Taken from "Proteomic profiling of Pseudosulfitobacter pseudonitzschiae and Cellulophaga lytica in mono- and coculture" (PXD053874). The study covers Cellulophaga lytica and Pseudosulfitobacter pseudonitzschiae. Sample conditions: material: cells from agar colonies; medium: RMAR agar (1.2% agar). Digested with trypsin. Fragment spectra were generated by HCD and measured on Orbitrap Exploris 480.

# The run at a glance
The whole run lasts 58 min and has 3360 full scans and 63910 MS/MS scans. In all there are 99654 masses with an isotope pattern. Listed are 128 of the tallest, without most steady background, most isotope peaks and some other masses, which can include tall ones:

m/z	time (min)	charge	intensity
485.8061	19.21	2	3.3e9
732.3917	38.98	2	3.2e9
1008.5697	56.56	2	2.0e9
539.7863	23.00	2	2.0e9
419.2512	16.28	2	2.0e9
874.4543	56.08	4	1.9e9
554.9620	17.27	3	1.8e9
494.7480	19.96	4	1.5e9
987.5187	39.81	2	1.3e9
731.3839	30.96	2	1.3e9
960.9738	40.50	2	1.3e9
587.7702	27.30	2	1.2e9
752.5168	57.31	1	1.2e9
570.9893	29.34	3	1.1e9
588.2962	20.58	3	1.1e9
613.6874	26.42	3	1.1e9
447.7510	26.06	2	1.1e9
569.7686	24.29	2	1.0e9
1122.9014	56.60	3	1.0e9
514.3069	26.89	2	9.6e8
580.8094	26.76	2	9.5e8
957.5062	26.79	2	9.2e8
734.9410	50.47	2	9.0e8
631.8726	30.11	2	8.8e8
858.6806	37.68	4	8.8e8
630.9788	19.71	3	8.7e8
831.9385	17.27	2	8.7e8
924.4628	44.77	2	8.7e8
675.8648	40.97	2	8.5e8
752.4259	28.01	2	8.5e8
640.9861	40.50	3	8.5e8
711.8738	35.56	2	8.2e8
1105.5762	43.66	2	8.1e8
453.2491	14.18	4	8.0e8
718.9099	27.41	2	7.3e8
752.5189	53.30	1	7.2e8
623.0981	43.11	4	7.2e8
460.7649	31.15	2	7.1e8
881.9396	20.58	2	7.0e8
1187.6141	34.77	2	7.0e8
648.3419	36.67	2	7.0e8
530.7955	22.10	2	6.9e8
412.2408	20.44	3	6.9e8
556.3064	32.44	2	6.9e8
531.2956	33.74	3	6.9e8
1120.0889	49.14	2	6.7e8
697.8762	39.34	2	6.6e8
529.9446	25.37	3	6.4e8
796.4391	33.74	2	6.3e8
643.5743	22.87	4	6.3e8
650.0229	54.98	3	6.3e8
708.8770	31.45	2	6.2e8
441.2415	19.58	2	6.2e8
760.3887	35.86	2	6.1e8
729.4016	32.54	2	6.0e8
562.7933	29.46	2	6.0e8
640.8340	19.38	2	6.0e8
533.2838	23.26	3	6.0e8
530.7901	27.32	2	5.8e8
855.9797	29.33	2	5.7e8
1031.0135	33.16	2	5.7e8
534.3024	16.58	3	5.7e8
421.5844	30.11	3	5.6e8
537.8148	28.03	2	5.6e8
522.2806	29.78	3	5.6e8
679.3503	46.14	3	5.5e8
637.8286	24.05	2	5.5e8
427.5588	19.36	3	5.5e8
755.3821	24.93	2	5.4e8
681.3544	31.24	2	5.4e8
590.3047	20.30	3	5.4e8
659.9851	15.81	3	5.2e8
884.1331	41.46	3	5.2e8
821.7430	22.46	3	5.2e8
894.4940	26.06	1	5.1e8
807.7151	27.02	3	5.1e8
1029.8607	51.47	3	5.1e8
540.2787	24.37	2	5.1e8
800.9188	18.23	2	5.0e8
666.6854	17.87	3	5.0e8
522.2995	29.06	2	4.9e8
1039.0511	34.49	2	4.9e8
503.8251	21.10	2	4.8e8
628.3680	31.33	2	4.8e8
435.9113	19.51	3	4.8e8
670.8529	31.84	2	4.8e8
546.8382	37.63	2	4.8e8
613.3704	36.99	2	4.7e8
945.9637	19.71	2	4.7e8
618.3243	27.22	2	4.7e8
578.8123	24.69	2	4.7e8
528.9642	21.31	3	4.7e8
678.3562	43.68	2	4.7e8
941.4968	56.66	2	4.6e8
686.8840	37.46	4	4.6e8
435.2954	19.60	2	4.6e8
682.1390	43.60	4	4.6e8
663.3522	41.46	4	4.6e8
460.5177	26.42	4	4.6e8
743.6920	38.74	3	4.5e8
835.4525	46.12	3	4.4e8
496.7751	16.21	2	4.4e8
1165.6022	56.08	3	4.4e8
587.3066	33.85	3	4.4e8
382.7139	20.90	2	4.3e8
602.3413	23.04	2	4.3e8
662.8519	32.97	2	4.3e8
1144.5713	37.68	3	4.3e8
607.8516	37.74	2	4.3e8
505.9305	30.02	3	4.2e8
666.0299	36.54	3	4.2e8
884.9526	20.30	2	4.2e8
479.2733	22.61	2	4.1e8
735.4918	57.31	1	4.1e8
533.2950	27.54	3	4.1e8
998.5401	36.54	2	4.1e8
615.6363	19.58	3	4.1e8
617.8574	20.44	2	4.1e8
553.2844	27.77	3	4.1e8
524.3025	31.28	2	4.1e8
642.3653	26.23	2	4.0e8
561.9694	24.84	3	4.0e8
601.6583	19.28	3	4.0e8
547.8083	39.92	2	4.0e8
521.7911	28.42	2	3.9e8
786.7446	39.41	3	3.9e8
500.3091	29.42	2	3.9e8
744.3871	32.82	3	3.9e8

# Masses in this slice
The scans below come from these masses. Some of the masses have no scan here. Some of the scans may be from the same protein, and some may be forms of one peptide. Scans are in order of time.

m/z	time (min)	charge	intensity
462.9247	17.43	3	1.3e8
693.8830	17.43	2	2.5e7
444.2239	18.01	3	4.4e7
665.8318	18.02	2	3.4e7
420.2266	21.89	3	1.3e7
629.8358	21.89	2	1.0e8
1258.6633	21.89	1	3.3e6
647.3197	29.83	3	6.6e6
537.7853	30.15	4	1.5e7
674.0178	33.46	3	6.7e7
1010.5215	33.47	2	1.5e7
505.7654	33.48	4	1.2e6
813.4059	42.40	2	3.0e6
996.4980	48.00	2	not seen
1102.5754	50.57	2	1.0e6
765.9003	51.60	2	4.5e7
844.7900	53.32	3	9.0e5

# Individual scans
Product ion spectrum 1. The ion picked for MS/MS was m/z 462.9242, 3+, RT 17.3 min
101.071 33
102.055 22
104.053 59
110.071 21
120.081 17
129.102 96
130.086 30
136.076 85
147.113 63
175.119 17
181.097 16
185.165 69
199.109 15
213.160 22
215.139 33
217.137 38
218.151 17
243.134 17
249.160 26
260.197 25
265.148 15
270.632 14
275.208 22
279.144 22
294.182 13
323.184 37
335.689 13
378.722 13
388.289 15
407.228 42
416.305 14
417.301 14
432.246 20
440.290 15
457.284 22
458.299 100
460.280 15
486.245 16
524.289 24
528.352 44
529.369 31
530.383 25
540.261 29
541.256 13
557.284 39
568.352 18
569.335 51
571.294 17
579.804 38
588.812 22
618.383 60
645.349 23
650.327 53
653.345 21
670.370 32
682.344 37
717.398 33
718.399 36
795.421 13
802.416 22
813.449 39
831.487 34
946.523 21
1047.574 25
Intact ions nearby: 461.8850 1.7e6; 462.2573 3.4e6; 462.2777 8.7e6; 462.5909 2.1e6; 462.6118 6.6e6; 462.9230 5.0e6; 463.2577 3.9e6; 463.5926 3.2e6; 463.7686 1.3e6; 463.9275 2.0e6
Candidate peptides:
1) KGHYALMQPTIK	0.99
Protein: 4Fe-4S ferredoxin iron-sulfur binding domain-containing protein (Celly_1857, F0RCI3)
Ion assignments: y4 458.299; y1-H2O 129.102; Y immonium 136.076; y1 147.113; M immonium 104.053; y5-NH3 569.335; y7-NH3^2+ 407.228; b5 557.284; y7-NH3 813.449; b3 323.184; TI internal 215.139; y6 717.398; Q immonium 101.071; b6 670.370; y1-NH3 130.086; b5-NH3 540.261; y2 260.197; b5^2+ 279.144; H immonium 110.071; b6-NH3 653.345; y5-H2O 568.352; b4 486.245; PT-H2O internal 181.097; PT internal 199.109; y4-H2O 440.290; b5-NH3^2+ 270.632; b6^2+ 335.689

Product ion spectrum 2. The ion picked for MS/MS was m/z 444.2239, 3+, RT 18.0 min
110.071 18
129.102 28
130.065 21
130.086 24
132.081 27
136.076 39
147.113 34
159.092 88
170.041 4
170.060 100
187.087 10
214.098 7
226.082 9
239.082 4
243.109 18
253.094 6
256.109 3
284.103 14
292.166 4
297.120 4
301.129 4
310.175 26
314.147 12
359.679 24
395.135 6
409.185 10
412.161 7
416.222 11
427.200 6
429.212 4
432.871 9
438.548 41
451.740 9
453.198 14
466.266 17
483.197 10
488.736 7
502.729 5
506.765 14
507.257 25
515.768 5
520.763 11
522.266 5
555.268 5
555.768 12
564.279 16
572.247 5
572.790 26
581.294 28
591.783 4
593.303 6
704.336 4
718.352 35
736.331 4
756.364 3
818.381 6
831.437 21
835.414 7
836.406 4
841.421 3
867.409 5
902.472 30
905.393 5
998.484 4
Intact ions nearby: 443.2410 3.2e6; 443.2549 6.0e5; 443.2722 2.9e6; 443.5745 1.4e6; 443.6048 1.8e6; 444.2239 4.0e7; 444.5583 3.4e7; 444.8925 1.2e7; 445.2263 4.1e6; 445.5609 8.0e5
Candidate peptides:
1) WNQALHDGVYK	0.99
Protein: 4Fe-4S ferredoxin iron-sulfur binding domain-containing protein (Celly_1857, F0RCI3)
Ion assignments: W immonium 159.092; precursor-NH3^3+ 438.548; Y immonium 136.076; y6 718.352; y1 147.113; y8 902.472; y1-H2O 129.102; y5 581.294; y10^2+ 572.790; y2 310.175; y9-NH3^2+ 507.257; y6^2+ 359.679; y1-NH3 130.086; y7 831.437; H immonium 110.071; NQ internal 243.109; y4 466.266; y10-NH3^2+ 564.279; y9-H2O^2+ 506.765; b2-NH3 284.103; b8-NH3^2+ 453.198; NQA internal 314.147; y7^2+ 416.222; b4-NH3 483.197; HDGV internal 409.185; y8^2+ 451.740; b3-NH3 412.161; HD internal 253.094; y9^2+ 515.768; b8-NH3 905.393; b9-NH3^2+ 502.729; y2-H2O 292.166; b2 301.129

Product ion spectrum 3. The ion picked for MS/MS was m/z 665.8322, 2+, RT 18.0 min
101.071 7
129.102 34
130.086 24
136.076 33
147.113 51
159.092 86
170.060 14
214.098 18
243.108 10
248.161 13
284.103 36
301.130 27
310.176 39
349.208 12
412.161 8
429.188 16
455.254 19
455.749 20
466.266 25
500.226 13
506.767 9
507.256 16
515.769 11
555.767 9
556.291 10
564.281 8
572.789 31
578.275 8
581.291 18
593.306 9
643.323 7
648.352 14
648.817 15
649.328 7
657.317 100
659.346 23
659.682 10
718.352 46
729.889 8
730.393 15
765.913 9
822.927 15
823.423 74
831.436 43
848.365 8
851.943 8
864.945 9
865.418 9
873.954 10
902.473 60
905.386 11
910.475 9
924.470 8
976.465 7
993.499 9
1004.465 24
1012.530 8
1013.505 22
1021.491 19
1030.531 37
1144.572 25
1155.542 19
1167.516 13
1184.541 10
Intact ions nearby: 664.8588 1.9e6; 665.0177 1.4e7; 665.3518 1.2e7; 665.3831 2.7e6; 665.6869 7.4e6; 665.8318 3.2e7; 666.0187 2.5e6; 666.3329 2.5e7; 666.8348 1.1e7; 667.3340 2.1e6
Same neutral mass as scan 2, at another charge and at about the same time. The peaks in common include that scan's y2, y4, y5, y6, y7, y8, y9^2+ and y10^2+.
Candidate peptides:
1) WNQALHDGVYK	0.99
Protein: 4Fe-4S ferredoxin iron-sulfur binding domain-containing protein (Celly_1857, F0RCI3)
Ion assignments: precursor-NH3^2+ 657.317; W immonium 159.092; y8 902.473; y1 147.113; y6 718.352; y7 831.436; y2 310.176; y9 1030.531; b2-NH3 284.103; y1-H2O 129.102; Y immonium 136.076; y10^2+ 572.789; b2 301.130; y4 466.266; y10 1144.572; y1-NH3 130.086; b9-NH3 1004.465; y9-NH3 1013.505; b9 1021.491; y5 581.291; b3 429.188; y9-NH3^2+ 507.256; b10-NH3 1167.516; b4 500.226; b8-NH3 905.386; y9^2+ 515.769; b10 1184.541; NQ internal 243.108; y9-H2O^2+ 506.767; y9-H2O 1012.530; b7-NH3 848.365; y10-NH3^2+ 564.281; b3-NH3 412.161; Q immonium 101.071

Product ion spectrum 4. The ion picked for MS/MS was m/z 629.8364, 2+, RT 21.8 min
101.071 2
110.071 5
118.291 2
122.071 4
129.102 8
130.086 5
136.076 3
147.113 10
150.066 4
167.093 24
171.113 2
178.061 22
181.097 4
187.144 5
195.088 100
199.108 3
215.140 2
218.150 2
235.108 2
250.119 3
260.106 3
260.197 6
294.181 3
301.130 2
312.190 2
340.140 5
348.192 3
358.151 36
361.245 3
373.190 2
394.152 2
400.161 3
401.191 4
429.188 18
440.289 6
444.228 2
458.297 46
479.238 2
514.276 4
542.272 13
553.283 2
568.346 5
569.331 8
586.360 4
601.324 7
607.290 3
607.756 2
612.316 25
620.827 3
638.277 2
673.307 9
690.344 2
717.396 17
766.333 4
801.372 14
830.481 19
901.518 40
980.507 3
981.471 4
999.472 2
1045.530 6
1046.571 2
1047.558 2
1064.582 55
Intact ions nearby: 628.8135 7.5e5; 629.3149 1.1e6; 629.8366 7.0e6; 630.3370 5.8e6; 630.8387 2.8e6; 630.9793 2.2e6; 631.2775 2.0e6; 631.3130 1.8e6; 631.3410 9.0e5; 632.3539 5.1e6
Relative to scan 1, this peptide measures about 128.09 Da lighter. The peaks in common include that scan's y1, y2, y4 and y6. Shifted by that mass: that scan's b3 to 195.088 (b2 here), b4 to 358.151 (b3 here), b5 to 429.188 (b4 here), b6 to 542.272 (b5 here).
Candidate peptides:
1) GHYALMQPTIK	0.99
Protein: 4Fe-4S ferredoxin iron-sulfur binding domain-containing protein (Celly_1857, F0RCI3)
Ion assignments: b2 195.088; y9 1064.582; y4 458.297; y8 901.518; b3 358.151; a2 167.093; y7 830.481; b4 429.188; y6 717.396; b7 801.372; b5 542.272; y1 147.113; b6 673.307; y5-NH3 569.331; y1-H2O 129.102; y10^2+ 601.324; y2 260.197; y4-H2O 440.289; H immonium 110.071; y5-H2O 568.346; y1-NH3 130.086; b3-H2O 340.140; TI-CO internal 187.144; y5 586.360; b7^2+ 401.191; PT-H2O internal 181.097; a5 514.276; MQ internal 260.106; YAL internal 348.192; Y immonium 136.076; PT internal 199.108; PTI-H2O internal 294.181; precursor-H2O^2+ 620.827; y3 361.245; b9 999.472; y9-NH3 1047.558; LMQ internal 373.190; Q immonium 101.071; ALMQ internal 444.228; PT-CO internal 171.113; YA internal 235.108; HY internal 301.130; y9-H2O 1046.571; PTI internal 312.190; TI internal 215.140

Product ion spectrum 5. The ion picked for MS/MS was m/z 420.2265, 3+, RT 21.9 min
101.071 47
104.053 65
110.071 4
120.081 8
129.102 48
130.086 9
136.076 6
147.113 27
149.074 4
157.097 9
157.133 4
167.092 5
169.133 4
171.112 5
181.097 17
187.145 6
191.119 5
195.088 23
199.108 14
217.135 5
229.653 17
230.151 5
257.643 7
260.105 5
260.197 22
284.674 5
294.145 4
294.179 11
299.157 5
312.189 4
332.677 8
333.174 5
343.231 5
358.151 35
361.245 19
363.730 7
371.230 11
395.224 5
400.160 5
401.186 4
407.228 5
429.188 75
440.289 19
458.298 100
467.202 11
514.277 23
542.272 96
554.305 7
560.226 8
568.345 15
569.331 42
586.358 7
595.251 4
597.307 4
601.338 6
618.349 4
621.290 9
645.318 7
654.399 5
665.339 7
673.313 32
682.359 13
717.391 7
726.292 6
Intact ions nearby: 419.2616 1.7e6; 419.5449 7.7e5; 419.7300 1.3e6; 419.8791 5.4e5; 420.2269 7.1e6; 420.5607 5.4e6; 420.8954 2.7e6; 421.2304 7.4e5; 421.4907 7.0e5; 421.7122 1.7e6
Same neutral mass as scan 4, at another charge and at about the same time. Shared peaks include scan 4's b6, b7^2+, y1, y2, y3, y4, y5 and y6.
Candidate peptides:
1) GHYALMQPTIK	0.99
Protein: 4Fe-4S ferredoxin iron-sulfur binding domain-containing protein (Celly_1857, F0RCI3)
Ion assignments: y4 458.298; b5 542.272; b4 429.188; M immonium 104.053; y1-H2O 129.102; Q immonium 101.071; y5-NH3 569.331; b3 358.151; b6 673.313; y1 147.113; b2 195.088; a5 514.277; y2 260.197; y4-H2O 440.289; y3 361.245; y4^2+ 229.653; PT-H2O internal 181.097; y5-H2O 568.345; PT internal 199.108; PTI-H2O internal 294.179; y1-NH3 130.086; a6 645.318; y6 717.391; y5 586.358; Y immonium 136.076; y7-NH3^2+ 407.228; y5-H2O^2+ 284.674; PT-CO internal 171.112; y3-H2O 343.231; MQ internal 260.105; a2 167.092; H immonium 110.071; b7^2+ 401.186; PTI internal 312.189

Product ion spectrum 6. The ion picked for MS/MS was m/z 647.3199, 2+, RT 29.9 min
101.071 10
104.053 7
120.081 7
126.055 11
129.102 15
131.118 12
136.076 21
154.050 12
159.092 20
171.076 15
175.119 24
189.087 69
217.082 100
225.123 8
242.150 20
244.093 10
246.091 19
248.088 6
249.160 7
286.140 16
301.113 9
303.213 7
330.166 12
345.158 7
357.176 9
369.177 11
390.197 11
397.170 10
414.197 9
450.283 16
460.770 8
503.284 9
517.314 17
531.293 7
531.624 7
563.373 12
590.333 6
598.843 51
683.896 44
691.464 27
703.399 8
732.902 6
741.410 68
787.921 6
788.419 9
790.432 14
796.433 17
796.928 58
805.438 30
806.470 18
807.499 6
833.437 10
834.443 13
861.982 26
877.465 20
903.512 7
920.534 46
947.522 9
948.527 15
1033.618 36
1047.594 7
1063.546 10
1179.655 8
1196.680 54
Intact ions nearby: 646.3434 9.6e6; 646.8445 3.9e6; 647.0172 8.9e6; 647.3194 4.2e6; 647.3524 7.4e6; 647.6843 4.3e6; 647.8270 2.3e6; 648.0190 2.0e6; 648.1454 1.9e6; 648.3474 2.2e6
Candidate peptides:
1) ETWSSSILGEGK	0.90
Protein: 4Fe-4S ferredoxin iron-sulfur binding domain-containing protein (Celly_1857, F0RCI3)
Ion assignments: W immonium 159.092; y9 877.465; y1-H2O 129.102; y8 790.432; y4 390.197; y10 1063.546; y5 503.284; y7 703.399

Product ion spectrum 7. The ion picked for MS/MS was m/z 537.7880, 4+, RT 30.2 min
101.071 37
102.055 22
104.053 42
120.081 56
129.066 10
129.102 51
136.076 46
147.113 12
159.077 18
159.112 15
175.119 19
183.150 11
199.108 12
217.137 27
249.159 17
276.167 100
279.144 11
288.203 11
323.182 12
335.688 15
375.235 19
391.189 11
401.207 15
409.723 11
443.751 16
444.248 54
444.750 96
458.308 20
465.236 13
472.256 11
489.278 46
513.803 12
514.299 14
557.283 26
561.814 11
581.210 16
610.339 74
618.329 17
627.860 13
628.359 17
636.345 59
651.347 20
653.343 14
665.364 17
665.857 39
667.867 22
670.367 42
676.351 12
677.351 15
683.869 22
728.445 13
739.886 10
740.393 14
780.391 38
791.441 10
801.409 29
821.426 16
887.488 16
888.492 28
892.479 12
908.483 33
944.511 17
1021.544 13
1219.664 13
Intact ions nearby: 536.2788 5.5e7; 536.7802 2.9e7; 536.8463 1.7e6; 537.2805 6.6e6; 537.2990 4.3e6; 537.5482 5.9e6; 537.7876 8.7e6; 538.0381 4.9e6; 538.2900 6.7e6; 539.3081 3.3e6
Relative to scan 1, this peptide measures about 761.37 Da heavier. Shared peaks include that scan's b3, b5, b5^2+, b6 and b6^2+. Shifted by that mass: scan 1's y1 to 908.483 (y7 here), y4 to 1219.664 (y10 here).
Candidate peptides:
1) KGHYALMQPTIKEIFDTR	0.99
Protein: 4Fe-4S ferredoxin iron-sulfur binding domain-containing protein (Celly_1857, F0RCI3)
Ion assignments: y2 276.167; y10^2+ 610.339; F immonium 120.081; Y immonium 136.076; b6 670.367; M immonium 104.053; y11-NH3^2+ 665.857; y6 780.391; Q immonium 101.071; y7 908.483; b7 801.409; b5 557.283; E immonium 102.055; y5 651.347; y1 175.119; y11-H2O^2+ 665.364; b7^2+ 401.207; b6^2+ 335.688; b6-NH3 653.343; b13-H2O^2+ 740.393; b8^2+ 465.236; y10 1219.664; b3 323.182; PT internal 199.108; y3 391.189; y9^2+ 561.814; b5^2+ 279.144; y12^2+ 739.886
Probable co-eluting peptide: KKLDNNLLSVEAGQFNSLR/4 at m/z 537.30, with y2 288.203; y3 375.235; y4 489.278; y5 636.345; y7 821.426

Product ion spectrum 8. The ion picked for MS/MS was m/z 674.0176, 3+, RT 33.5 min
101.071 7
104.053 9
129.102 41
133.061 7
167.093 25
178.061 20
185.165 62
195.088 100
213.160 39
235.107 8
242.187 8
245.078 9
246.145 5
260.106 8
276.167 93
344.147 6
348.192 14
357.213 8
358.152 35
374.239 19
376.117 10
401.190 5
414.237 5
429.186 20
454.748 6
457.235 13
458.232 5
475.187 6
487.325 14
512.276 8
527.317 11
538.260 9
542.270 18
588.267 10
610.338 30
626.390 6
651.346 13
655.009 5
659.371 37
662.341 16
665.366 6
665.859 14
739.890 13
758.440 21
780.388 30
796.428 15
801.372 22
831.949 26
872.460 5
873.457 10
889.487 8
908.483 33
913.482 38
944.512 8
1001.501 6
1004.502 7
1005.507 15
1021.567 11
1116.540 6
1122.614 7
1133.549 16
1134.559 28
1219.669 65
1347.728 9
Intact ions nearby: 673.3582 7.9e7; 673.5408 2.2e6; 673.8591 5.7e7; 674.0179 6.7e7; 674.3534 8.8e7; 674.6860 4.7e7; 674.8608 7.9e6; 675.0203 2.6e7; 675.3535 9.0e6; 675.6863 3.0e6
Against scan 7, the neutral mass is about 128.09 Da lighter. The peaks in common include scan 7's y2, y5, y6, y7, y10, y10^2+ and y12^2+. Moved by the same mass, divided by the ion's charge: scan 7's b3 to 195.088 (b2 here), b5 to 429.186 (b4 here), b6 to 542.270 (b5 here), b8^2+ to 401.190 (b7^2+ here).
Candidate peptides:
1) GHYALMQPTIKEIFDTR	0.99
Protein: 4Fe-4S ferredoxin iron-sulfur binding domain-containing protein (Celly_1857, F0RCI3)
Ion assignments: b2 195.088; y2 276.167; y10 1219.669; y15^2+ 913.482; b3 358.152; y7 908.483; y10^2+ 610.338; y6 780.388; y14^2+ 831.949; a2 167.093; b7 801.372; b4 429.186; b5 542.270; y13^2+ 796.428; YAL internal 348.192; y11-NH3^2+ 665.859; y5 651.346; y12^2+ 739.890; y8 1021.567; M immonium 104.053; y11 1347.728; y4 538.260; IK internal 242.187; YA internal 235.107; MQ internal 260.106; y9 1122.614; Q immonium 101.071; y11-H2O^2+ 665.366; y7^2+ 454.748; y16^3+ 655.009; b7^2+ 401.190
Probable co-eluting peptide: LVEDMVGDIKLN/2 at m/z 673.36, with y1 133.061; b2 213.160; y2 246.145; y3 374.239; y4 487.325; b5 588.267; y6 659.371; y7 758.440; y8 889.487; y10 1133.549

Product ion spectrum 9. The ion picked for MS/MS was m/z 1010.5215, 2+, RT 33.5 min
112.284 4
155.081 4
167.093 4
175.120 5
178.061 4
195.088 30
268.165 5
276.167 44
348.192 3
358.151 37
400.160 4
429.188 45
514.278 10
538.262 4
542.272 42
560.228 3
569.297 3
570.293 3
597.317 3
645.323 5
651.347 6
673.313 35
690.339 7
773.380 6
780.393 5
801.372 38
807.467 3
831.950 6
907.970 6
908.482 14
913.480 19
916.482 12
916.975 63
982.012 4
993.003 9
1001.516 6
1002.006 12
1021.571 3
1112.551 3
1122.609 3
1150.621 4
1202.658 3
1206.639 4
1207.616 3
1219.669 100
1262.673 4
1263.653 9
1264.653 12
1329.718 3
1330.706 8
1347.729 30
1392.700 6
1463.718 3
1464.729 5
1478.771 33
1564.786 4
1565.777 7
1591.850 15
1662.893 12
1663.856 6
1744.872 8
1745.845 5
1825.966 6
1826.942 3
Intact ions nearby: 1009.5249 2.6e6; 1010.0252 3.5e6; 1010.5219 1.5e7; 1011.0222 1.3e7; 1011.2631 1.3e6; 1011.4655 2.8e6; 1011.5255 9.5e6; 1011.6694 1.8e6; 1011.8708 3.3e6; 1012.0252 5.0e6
The same neutral mass as scan 8, at another charge and at about the same time. Recurring here: scan 8's y6, y7, y8, y9, y10, y11, y14^2+ and y15^2+.
Candidate peptides:
1) GHYALMQPTIKEIFDTR	0.99
Protein: 4Fe-4S ferredoxin iron-sulfur binding domain-containing protein (Celly_1857, F0RCI3)
Ion assignments: y10 1219.669; b4 429.188; y2 276.167; b5 542.272; b7 801.372; b3 358.151; b6 673.313; y12 1478.771; b2 195.088; y11 1347.729; y15^2+ 913.480; y13 1591.850; y7 908.482; precursor-NH3^2+ 1002.006; y14 1662.893; a5 514.278; y11-NH3 1330.706; b15 1744.872; a7 773.380; y14^2+ 831.950; precursor-H2O^2+ 1001.516; y15 1825.966; y5 651.347; y6 780.393; y1 175.120; a2 167.093; y4 538.262; y16^2+ 982.012; y9 1122.609; b10 1112.551; y8 1021.571; y11-H2O 1329.718; YAL internal 348.192

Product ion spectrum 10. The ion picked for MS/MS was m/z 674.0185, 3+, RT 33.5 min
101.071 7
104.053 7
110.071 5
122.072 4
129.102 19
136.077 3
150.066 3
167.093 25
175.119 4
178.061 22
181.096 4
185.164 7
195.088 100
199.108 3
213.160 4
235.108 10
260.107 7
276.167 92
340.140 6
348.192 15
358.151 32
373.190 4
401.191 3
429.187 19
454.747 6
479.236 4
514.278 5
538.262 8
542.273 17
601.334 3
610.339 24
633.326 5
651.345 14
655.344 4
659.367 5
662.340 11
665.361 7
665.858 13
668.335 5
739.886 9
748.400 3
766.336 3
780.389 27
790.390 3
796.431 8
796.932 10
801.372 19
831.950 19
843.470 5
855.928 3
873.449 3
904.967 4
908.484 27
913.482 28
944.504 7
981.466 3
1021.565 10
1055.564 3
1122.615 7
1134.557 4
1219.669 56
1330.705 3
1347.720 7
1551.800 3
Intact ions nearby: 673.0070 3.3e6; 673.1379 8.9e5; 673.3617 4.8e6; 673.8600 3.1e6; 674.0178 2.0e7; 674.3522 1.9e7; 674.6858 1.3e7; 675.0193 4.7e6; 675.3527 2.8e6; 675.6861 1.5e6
The same precursor as scan 8 and at about the same time. The peaks in common include scan 8's y9, y10, y10^2+, y11, y12^2+, y13^2+, y14^2+ and y15^2+.
Candidate peptides:
1) GHYALMQPTIKEIFDTR	0.99
Protein: 4Fe-4S ferredoxin iron-sulfur binding domain-containing protein (Celly_1857, F0RCI3)
Ion assignments: b2 195.088; y2 276.167; y10 1219.669; b3 358.151; y15^2+ 913.482; y6 780.389; y7 908.484; a2 167.093; y10^2+ 610.339; y14^2+ 831.950; b7 801.372; b4 429.187; b5 542.273; YAL internal 348.192; y5 651.345; y11-NH3^2+ 665.858; y13^2+ isotope 796.932; YA internal 235.108; y8 1021.565; y12^2+ 739.886; y13^2+ 796.431; y4 538.262; Q immonium 101.071; MQ internal 260.107; y11-H2O^2+ 665.361; y9 1122.615; M immonium 104.053; y11 1347.720; y7^2+ 454.747; b3-H2O 340.140; H immonium 110.071; precursor-NH3^3+ 668.335; a5 514.278; y1 175.119; YALM internal 479.236; PT-H2O internal 181.096; LMQ internal 373.190; y15-NH3^2+ 904.967; b7^2+ 401.191; Y immonium 136.077; y10-H2O^2+ 601.334; PT internal 199.108; y11-NH3 1330.705; b9-H2O 981.466

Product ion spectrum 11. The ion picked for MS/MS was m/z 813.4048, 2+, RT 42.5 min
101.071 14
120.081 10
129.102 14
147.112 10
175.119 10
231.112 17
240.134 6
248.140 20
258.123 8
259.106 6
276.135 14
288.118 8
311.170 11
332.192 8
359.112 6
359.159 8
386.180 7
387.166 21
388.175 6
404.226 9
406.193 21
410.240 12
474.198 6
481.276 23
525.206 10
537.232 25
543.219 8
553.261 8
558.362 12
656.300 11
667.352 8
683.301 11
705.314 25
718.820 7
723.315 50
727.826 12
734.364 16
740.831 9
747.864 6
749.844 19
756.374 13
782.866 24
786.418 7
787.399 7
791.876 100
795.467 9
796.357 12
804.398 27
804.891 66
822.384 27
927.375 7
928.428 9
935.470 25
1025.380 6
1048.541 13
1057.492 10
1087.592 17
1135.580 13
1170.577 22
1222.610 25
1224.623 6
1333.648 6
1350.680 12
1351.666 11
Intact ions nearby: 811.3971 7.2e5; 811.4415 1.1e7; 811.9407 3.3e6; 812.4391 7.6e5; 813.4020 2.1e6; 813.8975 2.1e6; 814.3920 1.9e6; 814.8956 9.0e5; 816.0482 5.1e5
Candidate peptides:
1) QFQSSLLVWMGSDK	0.99
Protein: 4Fe-4S ferredoxin iron-sulfur binding domain-containing protein (Celly_1857, F0RCI3)
Ion assignments: precursor-NH3^2+ 804.891; y6 723.315; precursor-H2O^2+ 804.398; y7 822.384; y8 935.470; y6-H2O 705.314; y5 537.232; y11 1222.610; b3-NH3 387.166; y4 406.193; a2 248.140; a1 101.071; b2 276.135; y1-H2O 129.102; y9 1048.541; y10 1135.580; y12 1350.680; F immonium 120.081; y1 147.112; b2-H2O 258.123; b7-H2O 786.418; b3-H2O 386.180; b7-NH3 787.399; b4-NH3 474.198; y4-H2O 388.175; y12-NH3 1333.648; b2-NH3 259.106

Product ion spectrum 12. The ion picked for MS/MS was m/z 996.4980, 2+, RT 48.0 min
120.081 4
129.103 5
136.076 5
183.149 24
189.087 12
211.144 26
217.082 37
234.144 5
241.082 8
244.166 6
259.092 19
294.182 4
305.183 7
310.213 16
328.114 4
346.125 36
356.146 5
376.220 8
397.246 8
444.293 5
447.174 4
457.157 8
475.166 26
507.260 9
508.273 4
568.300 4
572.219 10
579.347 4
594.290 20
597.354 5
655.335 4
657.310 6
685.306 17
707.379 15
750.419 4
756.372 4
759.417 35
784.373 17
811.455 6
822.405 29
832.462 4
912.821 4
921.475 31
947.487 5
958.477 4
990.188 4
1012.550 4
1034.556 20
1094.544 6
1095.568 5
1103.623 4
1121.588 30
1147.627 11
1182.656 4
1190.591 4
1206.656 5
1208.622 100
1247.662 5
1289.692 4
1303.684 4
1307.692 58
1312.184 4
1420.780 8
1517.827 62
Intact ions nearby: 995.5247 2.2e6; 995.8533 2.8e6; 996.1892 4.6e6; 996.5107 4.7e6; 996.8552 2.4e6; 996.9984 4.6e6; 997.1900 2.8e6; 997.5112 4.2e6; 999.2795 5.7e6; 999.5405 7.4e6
Candidate peptides:
1) SEEEPIVSSLVDLSMAASK	0.99
Protein: 4Fe-4S ferredoxin iron-sulfur binding domain-containing protein (Celly_1857, F0RCI3)
Ion assignments: y12 1208.622; y15 1517.827; y13 1307.692; b2 217.082; b3 346.125; y15^2+ 759.417; y9 921.475; y11 1121.588; y8 822.405; PI internal 211.144; b4 475.166; PI-CO internal 183.149; y6 594.290; y10 1034.556; EE internal 259.092; b7 784.373; b6 685.306; PIV internal 310.213; y7 707.379; a2 189.087; b5 572.219; y5 507.260; y4 376.220; b4-H2O 457.157; EE-H2O internal 241.082; PIVS internal 397.246; y14 1420.780; y3 305.183; a6 657.310; EEP internal 356.146; y1-H2O 129.103; y2 234.144; a4 447.174; b3-H2O 328.114; y15-H2O^2+ 750.419

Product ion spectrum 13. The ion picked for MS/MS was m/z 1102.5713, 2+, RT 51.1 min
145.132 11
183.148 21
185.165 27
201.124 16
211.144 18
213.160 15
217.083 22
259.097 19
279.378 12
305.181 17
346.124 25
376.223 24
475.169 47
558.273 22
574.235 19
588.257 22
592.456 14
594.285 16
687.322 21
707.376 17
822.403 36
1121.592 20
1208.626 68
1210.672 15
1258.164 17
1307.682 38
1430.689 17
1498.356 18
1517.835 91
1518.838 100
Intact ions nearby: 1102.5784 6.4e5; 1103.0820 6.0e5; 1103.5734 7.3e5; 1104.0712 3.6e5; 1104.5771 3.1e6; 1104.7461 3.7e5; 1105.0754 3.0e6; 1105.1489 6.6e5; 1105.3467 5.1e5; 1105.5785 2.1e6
Against scan 12, the neutral mass is about 212.15 Da heavier. Recurring here: that scan's y4, y6, y7, y8, y11, y12, y13 and y15. Shifted by that mass: that scan's b3 to 558.273 (b5 here), b4 to 687.322 (b6 here).
Candidate peptides:
1) IVSEEEPIVSSLVDLSMAASK	0.99
Protein: 4Fe-4S ferredoxin iron-sulfur binding domain-containing protein (Celly_1857, F0RCI3)
Ion assignments: y15 isotope 1518.838; y15 1517.835; y12 1208.626; SEEE internal 475.169; y13 1307.682; y8 822.403; a2 185.165; SEE internal 346.124; y4 376.223; SE internal 217.083; b5 558.273; PI-CO internal 183.148; b6 687.322; y11 1121.592; PI internal 211.144; y3 305.181; y7 707.376; SL internal 201.124; y6 594.285; b2 213.160

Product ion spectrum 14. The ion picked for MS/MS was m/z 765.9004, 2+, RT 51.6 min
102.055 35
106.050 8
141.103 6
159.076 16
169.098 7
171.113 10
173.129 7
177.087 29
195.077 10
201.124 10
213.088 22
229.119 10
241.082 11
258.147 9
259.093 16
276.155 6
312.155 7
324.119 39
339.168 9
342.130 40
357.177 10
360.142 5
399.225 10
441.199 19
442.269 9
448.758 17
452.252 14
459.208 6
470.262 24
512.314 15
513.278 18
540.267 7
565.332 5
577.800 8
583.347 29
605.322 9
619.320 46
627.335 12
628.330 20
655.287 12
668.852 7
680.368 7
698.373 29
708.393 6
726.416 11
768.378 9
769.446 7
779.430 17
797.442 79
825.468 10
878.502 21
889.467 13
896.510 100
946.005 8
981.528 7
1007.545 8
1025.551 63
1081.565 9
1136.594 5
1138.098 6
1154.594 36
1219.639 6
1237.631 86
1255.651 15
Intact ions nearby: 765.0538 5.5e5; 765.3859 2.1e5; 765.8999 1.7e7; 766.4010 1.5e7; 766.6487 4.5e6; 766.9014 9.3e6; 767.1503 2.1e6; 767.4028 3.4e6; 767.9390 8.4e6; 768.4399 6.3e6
Candidate peptides:
1) APSTIIDVVEETVAS	0.98
Protein: 4Fe-4S ferredoxin iron-sulfur binding domain-containing protein (Celly_1857, F0RCI3)
Ion assignments: b9 896.510; b12-H2O 1237.631; b8 797.442; b10 1025.551; EET-H2O internal 342.130; b11 1154.594; E immonium 102.055; b6 583.347; y2 177.087; b7 698.373; b5 470.262; b9-H2O 878.502; b8-H2O 779.430; EE internal 259.093; y2-H2O 159.076; b12 1255.651; b5-H2O 452.252; PSTIID internal 627.335; EE-H2O internal 241.082; b4 357.177; PSTI internal 399.225; TV internal 201.124; ID internal 229.119; VA internal 171.113; a5 442.269; b4-H2O 339.168; y3-H2O 258.147; b10-H2O 1007.545; y1 106.050; a8 769.446; b7-H2O 680.368; b2 169.098; TV-CO internal 173.129; y3 276.155; VEET internal 459.208; a2 141.103; EET internal 360.142; b6-H2O 565.332; b11-H2O 1136.594

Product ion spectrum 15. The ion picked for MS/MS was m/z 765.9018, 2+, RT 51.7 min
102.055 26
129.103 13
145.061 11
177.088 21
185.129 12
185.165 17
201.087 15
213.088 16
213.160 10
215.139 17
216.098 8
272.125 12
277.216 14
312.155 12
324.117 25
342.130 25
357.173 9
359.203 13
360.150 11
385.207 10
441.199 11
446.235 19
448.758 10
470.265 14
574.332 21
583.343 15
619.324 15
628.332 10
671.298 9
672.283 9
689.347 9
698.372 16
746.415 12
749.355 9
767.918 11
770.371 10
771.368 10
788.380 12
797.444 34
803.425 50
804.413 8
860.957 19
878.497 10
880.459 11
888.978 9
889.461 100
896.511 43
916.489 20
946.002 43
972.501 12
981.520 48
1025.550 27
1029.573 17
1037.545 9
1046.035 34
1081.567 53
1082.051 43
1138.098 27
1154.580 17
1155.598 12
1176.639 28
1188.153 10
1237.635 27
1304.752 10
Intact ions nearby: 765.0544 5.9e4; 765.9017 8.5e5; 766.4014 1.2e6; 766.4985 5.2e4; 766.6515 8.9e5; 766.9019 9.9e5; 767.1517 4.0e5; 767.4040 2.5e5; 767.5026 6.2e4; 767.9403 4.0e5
Same precursor as scan 14 and at about the same time. Shared peaks include that scan's b5, b6, b7, b8, b9, b10, b11 and y2.
Candidate peptides:
1) APSTIIDVVEETVAS	0.99
Protein: 4Fe-4S ferredoxin iron-sulfur binding domain-containing protein (Celly_1857, F0RCI3)
Ion assignments: b9 896.511; b8 797.444; b12-H2O 1237.635; b10 1025.550; E immonium 102.055; y2 177.088; b11 1154.580; b7 698.372; b6 583.343; b5 470.265; b9-H2O 878.497; b4 357.173

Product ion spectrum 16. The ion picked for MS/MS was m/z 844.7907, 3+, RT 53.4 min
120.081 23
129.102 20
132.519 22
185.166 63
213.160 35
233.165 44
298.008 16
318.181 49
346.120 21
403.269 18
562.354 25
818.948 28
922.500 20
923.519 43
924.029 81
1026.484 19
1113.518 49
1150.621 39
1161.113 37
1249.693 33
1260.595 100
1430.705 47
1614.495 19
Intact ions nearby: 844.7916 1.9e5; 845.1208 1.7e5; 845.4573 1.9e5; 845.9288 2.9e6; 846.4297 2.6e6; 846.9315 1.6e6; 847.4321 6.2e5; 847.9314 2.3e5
Against scan 13, the neutral mass is about 328.22 Da heavier. The peaks in common include that scan's b2. Moved by the same mass: scan 13's y6 to 922.500 (y9 here), y8 to 1150.621 (y11 here).
Candidate peptides:
1) IVSEEEPIVSSLVDLSMAASKLSK	0.90
Protein: 4Fe-4S ferredoxin iron-sulfur binding domain-containing protein (Celly_1857, F0RCI3)
Ion assignments: a2 185.166; y18^2+ 923.519; y11 1150.621; b2 213.160; y12 1249.693; y5 562.354; y1-H2O 129.102; y9 922.500

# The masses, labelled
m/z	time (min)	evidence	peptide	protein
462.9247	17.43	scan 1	KGHYALMQPTIK	4Fe-4S ferredoxin iron-sulfur binding domain-containing protein (F0RCI3)
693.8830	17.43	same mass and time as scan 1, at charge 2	KGHYALMQPTIK	4Fe-4S ferredoxin iron-sulfur binding domain-containing protein (F0RCI3)
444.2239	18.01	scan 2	WNQALHDGVYK	4Fe-4S ferredoxin iron-sulfur binding domain-containing protein (F0RCI3)
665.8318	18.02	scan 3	WNQALHDGVYK	4Fe-4S ferredoxin iron-sulfur binding domain-containing protein (F0RCI3)
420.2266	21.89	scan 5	GHYALMQPTIK	4Fe-4S ferredoxin iron-sulfur binding domain-containing protein (F0RCI3)
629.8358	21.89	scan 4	GHYALMQPTIK	4Fe-4S ferredoxin iron-sulfur binding domain-containing protein (F0RCI3)
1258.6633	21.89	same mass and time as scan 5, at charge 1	GHYALMQPTIK	4Fe-4S ferredoxin iron-sulfur binding domain-containing protein (F0RCI3)
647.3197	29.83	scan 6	ETWSSSILGEGK	4Fe-4S ferredoxin iron-sulfur binding domain-containing protein (F0RCI3)
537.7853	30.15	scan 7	KGHYALMQPTIKEIFDTR	4Fe-4S ferredoxin iron-sulfur binding domain-containing protein (F0RCI3)
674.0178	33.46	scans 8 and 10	GHYALMQPTIKEIFDTR	4Fe-4S ferredoxin iron-sulfur binding domain-containing protein (F0RCI3)
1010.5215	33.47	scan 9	GHYALMQPTIKEIFDTR	4Fe-4S ferredoxin iron-sulfur binding domain-containing protein (F0RCI3)
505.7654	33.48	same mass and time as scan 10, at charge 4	GHYALMQPTIKEIFDTR	4Fe-4S ferredoxin iron-sulfur binding domain-containing protein (F0RCI3)
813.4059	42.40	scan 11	QFQSSLLVWMGSDK	4Fe-4S ferredoxin iron-sulfur binding domain-containing protein (F0RCI3)
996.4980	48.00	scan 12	SEEEPIVSSLVDLSMAASK	4Fe-4S ferredoxin iron-sulfur binding domain-containing protein (F0RCI3)
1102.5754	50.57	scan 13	IVSEEEPIVSSLVDLSMAASK	4Fe-4S ferredoxin iron-sulfur binding domain-containing protein (F0RCI3)
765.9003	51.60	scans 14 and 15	APSTIIDVVEETVAS	4Fe-4S ferredoxin iron-sulfur binding domain-containing protein (F0RCI3)
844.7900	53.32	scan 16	IVSEEEPIVSSLVDLSMAASKLSK	4Fe-4S ferredoxin iron-sulfur binding domain-containing protein (F0RCI3)

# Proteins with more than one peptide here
- Scans 1, 2, 3, 4, 5, 6, 7, 8, 9, 10, 11, 12, 13, 14, 15 and 16: 11 peptides of 4Fe-4S ferredoxin iron-sulfur binding domain-containing protein (Celly_1857, F0RCI3). These scans cover residues 467-498 and 506-567 of its 1041 residues.